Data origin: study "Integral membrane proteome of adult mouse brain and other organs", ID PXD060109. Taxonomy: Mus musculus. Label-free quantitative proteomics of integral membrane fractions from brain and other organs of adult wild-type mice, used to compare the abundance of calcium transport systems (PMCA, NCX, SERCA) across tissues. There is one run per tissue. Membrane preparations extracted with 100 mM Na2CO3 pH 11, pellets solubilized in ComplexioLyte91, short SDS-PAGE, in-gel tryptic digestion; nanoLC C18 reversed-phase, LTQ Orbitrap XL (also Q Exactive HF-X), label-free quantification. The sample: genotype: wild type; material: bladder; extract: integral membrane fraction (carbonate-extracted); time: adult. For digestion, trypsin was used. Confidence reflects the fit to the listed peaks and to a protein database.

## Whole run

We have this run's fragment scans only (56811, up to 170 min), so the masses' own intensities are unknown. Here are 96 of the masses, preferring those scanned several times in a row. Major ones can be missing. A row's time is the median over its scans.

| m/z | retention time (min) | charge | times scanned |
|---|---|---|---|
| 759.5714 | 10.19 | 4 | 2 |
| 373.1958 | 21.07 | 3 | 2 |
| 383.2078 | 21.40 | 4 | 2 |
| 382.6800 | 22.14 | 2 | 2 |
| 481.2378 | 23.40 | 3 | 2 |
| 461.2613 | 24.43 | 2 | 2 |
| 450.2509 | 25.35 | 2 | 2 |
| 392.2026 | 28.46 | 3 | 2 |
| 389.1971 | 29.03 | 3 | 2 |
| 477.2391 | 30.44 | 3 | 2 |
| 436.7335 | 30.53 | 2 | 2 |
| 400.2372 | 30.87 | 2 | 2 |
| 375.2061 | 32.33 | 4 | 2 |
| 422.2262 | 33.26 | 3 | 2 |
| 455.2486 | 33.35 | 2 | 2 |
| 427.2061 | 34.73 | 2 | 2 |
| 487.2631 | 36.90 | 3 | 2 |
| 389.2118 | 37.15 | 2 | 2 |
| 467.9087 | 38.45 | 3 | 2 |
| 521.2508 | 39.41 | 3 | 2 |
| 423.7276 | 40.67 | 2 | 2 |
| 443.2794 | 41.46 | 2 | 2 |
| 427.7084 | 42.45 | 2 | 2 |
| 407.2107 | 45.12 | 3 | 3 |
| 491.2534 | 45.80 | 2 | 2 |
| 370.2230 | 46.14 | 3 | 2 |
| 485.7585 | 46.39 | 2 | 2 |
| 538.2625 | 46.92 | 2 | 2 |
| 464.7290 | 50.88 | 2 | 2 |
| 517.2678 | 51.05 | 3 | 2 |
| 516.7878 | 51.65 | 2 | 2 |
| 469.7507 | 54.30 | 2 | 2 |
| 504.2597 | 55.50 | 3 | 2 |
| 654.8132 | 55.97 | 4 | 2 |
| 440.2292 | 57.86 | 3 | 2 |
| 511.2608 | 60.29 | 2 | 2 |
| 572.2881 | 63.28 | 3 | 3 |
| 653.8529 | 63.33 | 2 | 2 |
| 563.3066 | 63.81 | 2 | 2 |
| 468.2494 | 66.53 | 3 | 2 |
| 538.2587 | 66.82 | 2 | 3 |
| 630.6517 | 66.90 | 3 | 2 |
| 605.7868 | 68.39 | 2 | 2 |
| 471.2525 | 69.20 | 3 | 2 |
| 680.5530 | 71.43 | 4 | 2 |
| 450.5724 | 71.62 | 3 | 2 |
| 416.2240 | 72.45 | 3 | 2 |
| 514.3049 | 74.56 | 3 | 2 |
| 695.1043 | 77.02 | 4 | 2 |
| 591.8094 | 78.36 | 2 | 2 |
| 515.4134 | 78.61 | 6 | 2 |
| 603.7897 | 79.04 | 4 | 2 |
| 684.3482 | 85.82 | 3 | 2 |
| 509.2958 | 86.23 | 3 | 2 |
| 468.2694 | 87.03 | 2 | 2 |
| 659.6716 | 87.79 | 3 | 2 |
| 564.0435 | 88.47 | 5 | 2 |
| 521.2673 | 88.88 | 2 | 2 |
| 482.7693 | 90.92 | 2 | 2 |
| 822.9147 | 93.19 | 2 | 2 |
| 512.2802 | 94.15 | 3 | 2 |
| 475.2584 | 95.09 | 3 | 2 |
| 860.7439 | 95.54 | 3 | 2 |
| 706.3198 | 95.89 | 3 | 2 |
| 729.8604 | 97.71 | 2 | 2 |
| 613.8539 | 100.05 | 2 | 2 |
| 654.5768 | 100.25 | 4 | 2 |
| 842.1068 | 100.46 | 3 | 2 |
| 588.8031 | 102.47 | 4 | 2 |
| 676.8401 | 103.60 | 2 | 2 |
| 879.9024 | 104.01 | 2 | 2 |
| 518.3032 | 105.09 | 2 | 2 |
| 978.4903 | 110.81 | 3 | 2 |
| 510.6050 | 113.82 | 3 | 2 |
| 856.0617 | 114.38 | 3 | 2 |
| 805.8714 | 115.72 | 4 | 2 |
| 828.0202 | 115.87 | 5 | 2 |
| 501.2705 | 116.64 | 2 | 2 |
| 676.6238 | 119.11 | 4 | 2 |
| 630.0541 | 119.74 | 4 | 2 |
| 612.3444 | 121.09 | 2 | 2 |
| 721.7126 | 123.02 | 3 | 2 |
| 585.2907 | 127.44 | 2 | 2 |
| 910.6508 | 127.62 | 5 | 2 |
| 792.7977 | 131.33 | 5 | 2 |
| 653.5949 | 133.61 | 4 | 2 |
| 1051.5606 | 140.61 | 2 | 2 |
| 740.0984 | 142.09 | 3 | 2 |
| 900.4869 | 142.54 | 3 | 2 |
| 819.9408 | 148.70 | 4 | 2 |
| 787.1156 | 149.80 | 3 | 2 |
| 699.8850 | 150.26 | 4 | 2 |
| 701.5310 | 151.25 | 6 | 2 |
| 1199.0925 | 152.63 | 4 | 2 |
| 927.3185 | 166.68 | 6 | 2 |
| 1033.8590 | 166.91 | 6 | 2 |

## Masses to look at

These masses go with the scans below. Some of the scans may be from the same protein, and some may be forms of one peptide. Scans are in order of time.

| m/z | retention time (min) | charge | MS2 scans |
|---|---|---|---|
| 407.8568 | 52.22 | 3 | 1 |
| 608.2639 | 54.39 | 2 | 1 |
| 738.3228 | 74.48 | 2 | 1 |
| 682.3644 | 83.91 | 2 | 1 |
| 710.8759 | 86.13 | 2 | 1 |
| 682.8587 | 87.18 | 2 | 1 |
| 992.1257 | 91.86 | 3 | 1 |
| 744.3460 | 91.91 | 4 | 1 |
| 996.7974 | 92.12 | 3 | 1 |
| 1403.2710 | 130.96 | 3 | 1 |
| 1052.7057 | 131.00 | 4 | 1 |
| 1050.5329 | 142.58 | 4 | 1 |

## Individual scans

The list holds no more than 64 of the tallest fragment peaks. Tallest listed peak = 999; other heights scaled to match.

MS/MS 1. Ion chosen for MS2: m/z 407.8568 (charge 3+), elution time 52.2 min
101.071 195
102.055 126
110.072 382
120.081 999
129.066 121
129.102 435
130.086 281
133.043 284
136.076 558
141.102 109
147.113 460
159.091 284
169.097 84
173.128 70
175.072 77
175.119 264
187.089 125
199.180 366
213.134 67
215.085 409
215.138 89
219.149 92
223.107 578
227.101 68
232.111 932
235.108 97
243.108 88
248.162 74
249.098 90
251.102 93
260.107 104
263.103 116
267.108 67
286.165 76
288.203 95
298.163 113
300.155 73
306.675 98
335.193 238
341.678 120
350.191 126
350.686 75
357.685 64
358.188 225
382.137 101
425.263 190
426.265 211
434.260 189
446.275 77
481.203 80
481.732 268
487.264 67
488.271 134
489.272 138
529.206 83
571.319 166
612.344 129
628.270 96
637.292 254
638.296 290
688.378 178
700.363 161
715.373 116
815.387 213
Annotation:
147.113	y1 +K
248.162	y2 +T
335.193	y3 +S
434.260	y4 +V
571.319	y5 +H
286.165	y5^2
700.363	y6 +E
350.686	y6^2
815.387	y7 +D
481.732	y8^2 +F
260.107	b2 +C[Carbamidomethyl]V
129.102	y1-18
130.086	y1-17
341.678	y6-18^2
133.043	a1
232.111	a2
382.137	internal-DEH
481.203	internal-DEHV
529.206	internal-FDEH
102.055	imm E
110.072	imm H
120.081	imm F
Leading candidate: C[Carbamidomethyl]VFDEHVSTK - 0.99
From: Uroplakin-3b (Upk3b, Q80YF6)

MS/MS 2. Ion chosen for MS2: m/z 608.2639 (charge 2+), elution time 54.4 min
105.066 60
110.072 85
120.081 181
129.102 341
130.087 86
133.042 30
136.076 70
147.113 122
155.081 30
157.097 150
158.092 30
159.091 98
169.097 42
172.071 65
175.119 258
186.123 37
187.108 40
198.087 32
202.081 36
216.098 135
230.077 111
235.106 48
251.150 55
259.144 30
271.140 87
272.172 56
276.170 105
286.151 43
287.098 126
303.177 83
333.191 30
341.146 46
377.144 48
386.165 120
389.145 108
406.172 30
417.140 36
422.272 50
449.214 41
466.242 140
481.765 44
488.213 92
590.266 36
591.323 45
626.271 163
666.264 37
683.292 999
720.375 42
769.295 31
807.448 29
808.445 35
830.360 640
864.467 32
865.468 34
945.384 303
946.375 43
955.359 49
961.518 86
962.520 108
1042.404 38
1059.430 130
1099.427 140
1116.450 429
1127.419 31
Annotation:
175.119	y1 +R
303.177	y2 +Q
466.242	y3 +Y
626.271	y4 +C[Carbamidomethyl]
683.292	y5 +G
830.360	y6 +F
945.384	y7 +D
1059.430	y8 +N
1116.450	y9 +G
157.097	b2 +VG
271.140	b3 +N
386.165	b4 +D
158.092	y1-17
286.151	y2-17
449.214	y3-17
666.264	y5-17
1042.404	y8-17
1099.427	y9-17
129.102	a2
172.071	internal-GN
202.081	internal-ND-28
230.077	internal-ND
287.098	internal-GND
377.144	internal-NDF
120.081	imm F
133.042	imm C(cam)
136.076	imm Y
Leading candidate: VGNDFGC[Carbamidomethyl]YQR - 0.99
From: Uroplakin-3b (Upk3b, Q80YF6)

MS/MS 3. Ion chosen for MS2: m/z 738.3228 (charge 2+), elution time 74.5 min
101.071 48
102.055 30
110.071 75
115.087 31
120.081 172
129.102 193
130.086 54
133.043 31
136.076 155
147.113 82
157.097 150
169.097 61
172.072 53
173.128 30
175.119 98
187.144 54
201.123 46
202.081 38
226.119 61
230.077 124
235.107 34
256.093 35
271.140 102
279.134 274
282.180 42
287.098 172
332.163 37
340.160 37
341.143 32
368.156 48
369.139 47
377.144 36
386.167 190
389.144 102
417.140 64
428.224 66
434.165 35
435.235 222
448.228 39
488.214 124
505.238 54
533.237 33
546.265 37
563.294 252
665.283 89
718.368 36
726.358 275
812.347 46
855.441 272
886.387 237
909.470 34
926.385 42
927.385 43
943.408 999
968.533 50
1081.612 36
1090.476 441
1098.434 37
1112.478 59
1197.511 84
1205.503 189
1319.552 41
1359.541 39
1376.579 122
Relative to scan 2, this peptide measures about 260.12 Da heavier. The peaks in common include scan 2's b2, b3 and b4. Moved by the same mass: scan 2's y1 to 435.235 (y3 here), y2 to 563.294 (y4 here), y3 to 726.358 (y5 here), y4 to 886.387 (y6 here), y5 to 943.408 (y7 here).
Annotation:
279.134	y2 +PY
435.235	y3 +R
563.294	y4 +Q
726.358	y5 +Y
886.387	y6 +C[Carbamidomethyl]
943.408	y7 +G
1090.476	y8 +F
1205.503	y9 +D
1319.552	y10 +N
1376.579	y11 +G
157.097	b2 +VG
271.140	b3 +N
386.167	b4 +D
533.237	b5 +F
1197.511	b10
546.265	y4-17
926.385	y7-17
1359.541	y11-17
368.156	b4-18
369.139	b4-17
129.102	a2
505.238	a5
172.072	internal-GN
202.081	internal-ND-28
230.077	internal-ND
287.098	internal-GND
377.144	internal-NDF
434.165	internal-GNDF
448.228	internal-YQR
101.071	imm Q
120.081	imm F
133.043	imm C(cam)
136.076	imm Y
927.385	y7-17 13C
Leading candidate: VGNDFGC[Carbamidomethyl]YQRPY - 0.99
From: Uroplakin-3b (Upk3b, Q80YF6)

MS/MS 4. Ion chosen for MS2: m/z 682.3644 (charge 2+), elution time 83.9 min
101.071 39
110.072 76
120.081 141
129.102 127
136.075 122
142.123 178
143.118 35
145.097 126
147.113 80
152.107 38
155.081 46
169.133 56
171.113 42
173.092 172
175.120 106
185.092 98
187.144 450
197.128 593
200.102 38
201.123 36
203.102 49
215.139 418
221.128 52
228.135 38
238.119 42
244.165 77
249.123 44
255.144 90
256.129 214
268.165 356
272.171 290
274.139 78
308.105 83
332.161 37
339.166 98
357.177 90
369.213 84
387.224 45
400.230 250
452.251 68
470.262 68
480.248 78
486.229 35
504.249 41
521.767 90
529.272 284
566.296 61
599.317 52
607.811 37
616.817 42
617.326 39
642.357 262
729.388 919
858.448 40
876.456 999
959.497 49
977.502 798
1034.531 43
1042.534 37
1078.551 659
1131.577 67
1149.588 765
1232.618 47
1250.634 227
Annotation:
175.120	y1 +R
272.171	y2 +P
400.230	y3 +Q
529.272	y4 +E
642.357	y5 +L
729.388	y6 +S
876.456	y7 +F
977.502	y8 +T
1078.551	y9 +T
1149.588	y10 +A
1250.634	y11 +T
215.139	b2 +IT
387.224	b4 +AT
255.144	y2-17
858.448	y7-18
959.497	y8-18
480.248	y8-18^2
1131.577	y10-18
566.296	y10-18^2
1232.618	y11-18
616.817	y11-18^2
197.128	b2-18
268.165	b3-18
369.213	b4-18
470.262	b5-18
617.326	b6-18
187.144	a2
145.097	internal-TA-28
155.081	internal-TA-18
173.092	internal-TA
185.092	internal-TT-18
201.123	internal-SL
203.102	internal-TT
221.128	internal-TF-28
249.123	internal-TF
256.129	internal-TAT-18
274.139	internal-TAT
101.071	imm Q
120.081	imm F
Leading candidate: ITATTFSLEQPR - 0.99
From: Uroplakin-3b (Upk3b, Q80YF6)

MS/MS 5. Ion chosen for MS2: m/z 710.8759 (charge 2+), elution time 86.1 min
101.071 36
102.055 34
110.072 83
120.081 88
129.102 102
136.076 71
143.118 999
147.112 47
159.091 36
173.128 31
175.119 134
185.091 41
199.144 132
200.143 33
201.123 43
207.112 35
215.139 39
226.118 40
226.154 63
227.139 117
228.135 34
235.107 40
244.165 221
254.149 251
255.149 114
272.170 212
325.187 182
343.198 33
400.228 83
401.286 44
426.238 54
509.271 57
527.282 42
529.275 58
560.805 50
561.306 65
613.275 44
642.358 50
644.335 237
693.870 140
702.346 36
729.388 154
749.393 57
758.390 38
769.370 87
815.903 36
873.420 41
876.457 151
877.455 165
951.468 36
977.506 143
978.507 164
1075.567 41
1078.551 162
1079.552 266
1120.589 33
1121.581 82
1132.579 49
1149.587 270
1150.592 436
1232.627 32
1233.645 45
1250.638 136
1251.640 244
Relative to scan 4, this peptide measures about 57.02 Da heavier. The peaks in common include that scan's y3, y4, y5, y6, y7, y8, y9 and y11.
Annotation:
175.119	y1 +R
272.170	y2 +P
400.228	y3 +Q
529.275	y4 +E
642.358	y5 +L
729.388	y6 +S
876.457	y7 +F
977.506	y8 +T
1078.551	y9 +T
1250.638	y11 +TA
343.198	b3 +[Carbamidomethyl]-ITA
1149.587	b10
1232.627	y11-18
254.149	b2-18
325.187	b3-18
426.238	b4-18
527.282	b5-18
143.118	a1
244.165	a2
1121.581	a10
173.128	internal-SL-28
201.123	internal-SL
207.112	internal-FS-28
226.118	internal-QP
235.107	internal-FS
101.071	imm Q
102.055	imm E
120.081	imm F
877.455	y7 13C
978.507	y8 13C
Leading candidate: [Carbamidomethyl]-ITATTFSLEQPR - 0.70
From: Uroplakin-3b (Upk3b, Q80YF6), if the peptide is right

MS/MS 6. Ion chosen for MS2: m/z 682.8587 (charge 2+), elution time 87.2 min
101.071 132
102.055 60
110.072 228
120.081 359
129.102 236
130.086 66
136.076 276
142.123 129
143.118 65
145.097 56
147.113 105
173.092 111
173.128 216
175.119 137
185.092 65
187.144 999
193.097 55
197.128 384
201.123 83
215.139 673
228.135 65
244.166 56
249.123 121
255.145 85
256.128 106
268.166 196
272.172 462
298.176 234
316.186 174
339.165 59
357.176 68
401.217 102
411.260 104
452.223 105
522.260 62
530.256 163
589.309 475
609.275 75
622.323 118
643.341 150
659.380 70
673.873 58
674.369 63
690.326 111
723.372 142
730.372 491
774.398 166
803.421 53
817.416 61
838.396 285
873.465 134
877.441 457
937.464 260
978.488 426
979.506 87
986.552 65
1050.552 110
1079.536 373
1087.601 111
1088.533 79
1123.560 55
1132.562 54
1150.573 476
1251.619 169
Relative to scan 4, this peptide measures about 0.99 Da heavier. Recurring here: that scan's b2, y1 and y2. Shifted by that mass: that scan's y3 to 401.217, y4 to 530.256, y5 to 643.341, y6 to 730.372, y7 to 877.441.
Annotation:
175.119	y1 +R
272.172	y2 +P
401.217	y3 +Q[Deamidated]
530.256	y4 +E
643.341	y5 +L
730.372	y6 +S
877.441	y7 +F
978.488	y8 +T
1079.536	y9 +T
1150.573	y10 +A
1251.619	y11 +T
215.139	b2 +IT
255.145	y2-17
357.176	y6-17^2
1132.562	y10-18
197.128	b2-18
268.166	b3-18
187.144	a2
145.097	internal-TA-28
173.092	internal-TA
173.128	internal-SL-28
201.123	internal-SL
249.123	internal-TF
102.055	imm E
120.081	imm F
Leading candidate: ITATTFSLEQ[Deamidated]PR - 0.99
From: Uroplakin-3b (Upk3b, Q80YF6)

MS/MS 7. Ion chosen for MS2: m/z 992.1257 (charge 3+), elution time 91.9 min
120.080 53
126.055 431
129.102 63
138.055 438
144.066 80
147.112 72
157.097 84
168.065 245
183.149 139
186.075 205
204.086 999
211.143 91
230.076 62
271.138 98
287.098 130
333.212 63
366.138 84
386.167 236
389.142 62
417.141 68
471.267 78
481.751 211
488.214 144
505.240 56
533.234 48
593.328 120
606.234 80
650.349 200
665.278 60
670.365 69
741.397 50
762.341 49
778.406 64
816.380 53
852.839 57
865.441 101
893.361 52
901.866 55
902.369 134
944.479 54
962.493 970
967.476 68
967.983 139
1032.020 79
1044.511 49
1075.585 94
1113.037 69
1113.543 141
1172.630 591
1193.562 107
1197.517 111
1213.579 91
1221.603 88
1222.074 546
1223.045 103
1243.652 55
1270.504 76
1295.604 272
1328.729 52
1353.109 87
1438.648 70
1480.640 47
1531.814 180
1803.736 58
Against scan 3, this peptide measures about 1498.72 Da heavier. Recurring here: scan 3's b2, b3, b4, b5 and b10.
Annotation:
147.112	y1 +K
333.212	y3 +SV
593.328	y5 +PY
650.349	y6 +G
778.406	y7 +Q
865.441	y8 +S
962.493	y9 +P
481.751	y9^2
1075.585	y10 +L
1172.630	y11 +P
1243.652	y12 +A
967.476	y17^2
1113.037	y19^2 +YQ
157.097	b2 +VG
271.138	b3 +N
386.167	b4 +D
533.234	b5 +F
1197.517	b10
901.866	b15^2
944.479	y9-18
893.361	b15-17^2
129.102	a2
505.240	a5
287.098	internal-GND
606.234	internal-PYC[Carbamidomethyl]NA
120.080	imm F
967.983	y17^2 13C
1113.543	y19^2 13C
Leading candidate: VGNDFGC[Carbamidomethyl]YQRPYC[Carbamidomethyl]NAPLPSQGPYSVK - 0.99
From: Uroplakin-3b (Upk3b, Q80YF6)

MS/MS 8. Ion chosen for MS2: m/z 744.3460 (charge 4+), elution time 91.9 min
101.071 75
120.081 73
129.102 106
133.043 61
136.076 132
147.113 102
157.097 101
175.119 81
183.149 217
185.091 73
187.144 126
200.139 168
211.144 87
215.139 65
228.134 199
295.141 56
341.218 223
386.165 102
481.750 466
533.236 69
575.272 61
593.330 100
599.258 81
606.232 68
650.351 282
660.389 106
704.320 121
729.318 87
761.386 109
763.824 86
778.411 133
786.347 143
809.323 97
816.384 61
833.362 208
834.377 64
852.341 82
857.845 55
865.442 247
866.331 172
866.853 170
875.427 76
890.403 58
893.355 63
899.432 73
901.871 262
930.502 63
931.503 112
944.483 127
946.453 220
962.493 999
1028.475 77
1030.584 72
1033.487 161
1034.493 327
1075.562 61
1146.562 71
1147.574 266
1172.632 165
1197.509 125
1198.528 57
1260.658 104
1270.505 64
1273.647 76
The same neutral mass as scan 7, in a different charge state and at about the same time. The peaks in common include that scan's y1, y5, y6, y7, y8, y9, y9^2 and y11.
Annotation:
147.113	y1 +K
593.330	y5
650.351	y6 +G
778.411	y7 +Q
865.442	y8 +S
962.493	y9 +P
481.750	y9^2
1172.632	y11 +PL
157.097	b2 +VG
386.165	b4 +ND
533.236	b5 +F
1197.509	b10
599.258	b10^2
729.318	b12^2 +PY
901.871	b15^2 +C[Carbamidomethyl]NA
761.386	y7-17
944.483	y9-18
857.845	b14-17^2
893.355	b15-17^2
129.102	a2
183.149	internal-PL-28
185.091	internal-PS
211.144	internal-PL
606.232	internal-PYC[Carbamidomethyl]NA
101.071	imm Q
120.081	imm F
133.043	imm C(cam)
136.076	imm Y
Leading candidate: VGNDFGC[Carbamidomethyl]YQRPYC[Carbamidomethyl]NAPLPSQGPYSVK - 0.99
From: Uroplakin-3b (Upk3b, Q80YF6)

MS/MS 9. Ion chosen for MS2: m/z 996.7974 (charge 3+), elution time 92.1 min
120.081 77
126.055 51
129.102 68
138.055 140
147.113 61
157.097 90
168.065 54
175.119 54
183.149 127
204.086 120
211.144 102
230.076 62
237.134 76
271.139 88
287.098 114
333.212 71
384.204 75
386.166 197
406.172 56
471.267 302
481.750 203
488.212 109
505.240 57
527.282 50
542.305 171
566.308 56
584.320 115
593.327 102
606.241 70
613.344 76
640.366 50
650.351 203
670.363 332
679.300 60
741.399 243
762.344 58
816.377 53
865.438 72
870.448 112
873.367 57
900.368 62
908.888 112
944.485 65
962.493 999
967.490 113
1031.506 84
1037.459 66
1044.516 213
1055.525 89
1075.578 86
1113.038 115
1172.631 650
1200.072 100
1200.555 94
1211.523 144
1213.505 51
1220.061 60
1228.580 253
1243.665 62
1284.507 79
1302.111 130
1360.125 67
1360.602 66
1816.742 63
Against scan 7, this peptide measures about 14.02 Da heavier. Shared peaks include that scan's y8, y9, y9^2, y10, y11, y12, y17^2 and y19^2. Moved by the same mass: scan 7's b10 to 1211.523.
Annotation:
147.113	y1 +K
333.212	y3 +SV
593.327	y5 +PY
650.351	y6 +G
865.438	y8 +SQ
962.493	y9 +P
481.750	y9^2
1075.578	y10 +L
1172.631	y11 +P
1243.665	y12 +A
967.490	y17^2
1031.506	y18^2 +Q
1113.038	y19^2 +Y
1200.072	y20^2 +C[Propionamide]
1228.580	y21^2 +G
1302.111	y22^2 +F
157.097	b2 +VG
271.139	b3 +N
386.166	b4 +D
1211.523	b10
873.367	b14^2
1816.742	b15 +A
944.485	y9-18
1220.061	y21-17^2
900.368	b15-17^2
129.102	a2
183.149	internal-PL-28
211.144	internal-PL
230.076	internal-ND
287.098	internal-GND
120.081	imm F
Leading candidate: VGNDFGC[Propionamide]YQRPYC[Carbamidomethyl]NAPLPSQGPYSVK - 0.90
From: Uroplakin-3b (Upk3b, Q80YF6)

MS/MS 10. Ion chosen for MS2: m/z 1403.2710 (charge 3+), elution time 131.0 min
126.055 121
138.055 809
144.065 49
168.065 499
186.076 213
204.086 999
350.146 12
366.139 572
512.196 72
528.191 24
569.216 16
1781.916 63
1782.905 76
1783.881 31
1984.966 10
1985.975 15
Annotation: no ion series assigned
Leading candidate: unknown

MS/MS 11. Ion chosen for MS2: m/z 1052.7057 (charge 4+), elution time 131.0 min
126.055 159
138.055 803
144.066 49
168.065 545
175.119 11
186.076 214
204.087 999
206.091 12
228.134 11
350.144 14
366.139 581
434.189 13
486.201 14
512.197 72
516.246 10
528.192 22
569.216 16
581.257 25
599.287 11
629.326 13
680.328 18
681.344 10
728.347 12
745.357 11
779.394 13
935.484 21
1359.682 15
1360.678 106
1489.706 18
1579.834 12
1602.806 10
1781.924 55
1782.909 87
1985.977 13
Annotation: no ion series assigned
Leading candidate: none found

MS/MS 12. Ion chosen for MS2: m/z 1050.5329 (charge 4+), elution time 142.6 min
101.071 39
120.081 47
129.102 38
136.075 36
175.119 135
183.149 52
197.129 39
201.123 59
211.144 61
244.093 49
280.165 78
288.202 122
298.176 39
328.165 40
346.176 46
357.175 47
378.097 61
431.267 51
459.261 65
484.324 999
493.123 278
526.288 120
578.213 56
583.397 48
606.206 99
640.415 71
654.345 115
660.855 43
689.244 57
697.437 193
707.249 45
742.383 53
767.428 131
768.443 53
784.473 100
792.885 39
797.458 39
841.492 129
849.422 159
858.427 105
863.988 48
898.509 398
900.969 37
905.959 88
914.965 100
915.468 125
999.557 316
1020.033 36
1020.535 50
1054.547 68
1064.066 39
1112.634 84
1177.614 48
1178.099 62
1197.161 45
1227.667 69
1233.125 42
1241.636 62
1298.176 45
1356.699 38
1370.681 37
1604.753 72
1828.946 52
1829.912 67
Annotation:
175.119	y1 +R
288.202	y2 +L
484.324	y4 +PV
211.144	b2 +IP
459.261	b4 +TF
797.458	b7 +PQL
660.855	b12^2
742.383	b13^2 +Y
858.427	b15^2 +MT
1828.946	b16 +L
914.965	b16^2
1020.033	b18^2 +PL
1177.614	b21^2 +SLD
1241.636	b22^2 +Q
1298.176	b23^2 +L
849.422	b15-18^2
905.959	b16-18^2
1054.547	b19-18^2
1233.125	b22-17^2
183.149	a2
431.267	a4
197.129	internal-PV
201.123	internal-LS
244.093	internal-DQ
280.165	internal-PLS-18
298.176	internal-PLS
328.165	internal-PTF-18
346.176	internal-PTF
357.175	internal-LDQ
526.288	internal-PLSLD
654.345	internal-PLSLDQ
101.071	imm Q
120.081	imm F
136.075	imm Y
915.468	b16^2 13C
1020.535	b18^2 13C
Leading candidate: IPTFPQLLTDGHYMTLPLSLDQLP[Oxidation]C[Carbamidomethyl]EDLTGGSGGAPVLR at M+3 - 0.90
From: Uroplakin-3b (Upk3b, Q80YF6)

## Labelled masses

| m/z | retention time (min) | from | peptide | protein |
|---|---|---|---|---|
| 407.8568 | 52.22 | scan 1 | C[Carbamidomethyl]VFDEHVSTK | Upk3b |
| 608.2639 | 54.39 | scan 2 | VGNDFGC[Carbamidomethyl]YQR | Upk3b |
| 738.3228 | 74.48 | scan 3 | VGNDFGC[Carbamidomethyl]YQRPY | Upk3b |
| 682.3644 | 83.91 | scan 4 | ITATTFSLEQPR | Upk3b |
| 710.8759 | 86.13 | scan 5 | [Carbamidomethyl]-ITATTFSLEQPR (uncertain) | Upk3b, if the peptide is right |
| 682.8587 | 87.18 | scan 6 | ITATTFSLEQ[Deamidated]PR | Upk3b |
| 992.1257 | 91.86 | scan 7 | VGNDFGC[Carbamidomethyl]YQRPYC[Carbamidomethyl]NAPLPSQGPYSVK | Upk3b |
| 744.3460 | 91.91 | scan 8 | VGNDFGC[Carbamidomethyl]YQRPYC[Carbamidomethyl]NAPLPSQGPYSVK | Upk3b |
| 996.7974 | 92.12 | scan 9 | VGNDFGC[Propionamide]YQRPYC[Carbamidomethyl]NAPLPSQGPYSVK | Upk3b |
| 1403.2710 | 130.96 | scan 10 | not assigned | - |
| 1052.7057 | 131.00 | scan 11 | not assigned | - |
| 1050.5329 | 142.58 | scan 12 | IPTFPQLLTDGHYMTLPLSLDQLP[Oxidation]C[Carbamidomethyl]EDLTGGSGGAPVLR at M+3 | Upk3b |

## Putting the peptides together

- Scans 1, 2, 3, 4, 6, 7, 8, 9 and 12: 6 peptides of Uroplakin-3b (Upk3b, Q80YF6). These scans cover residues 45-66 and 91-155 of its 275 residues. Scan 5 may belong here too.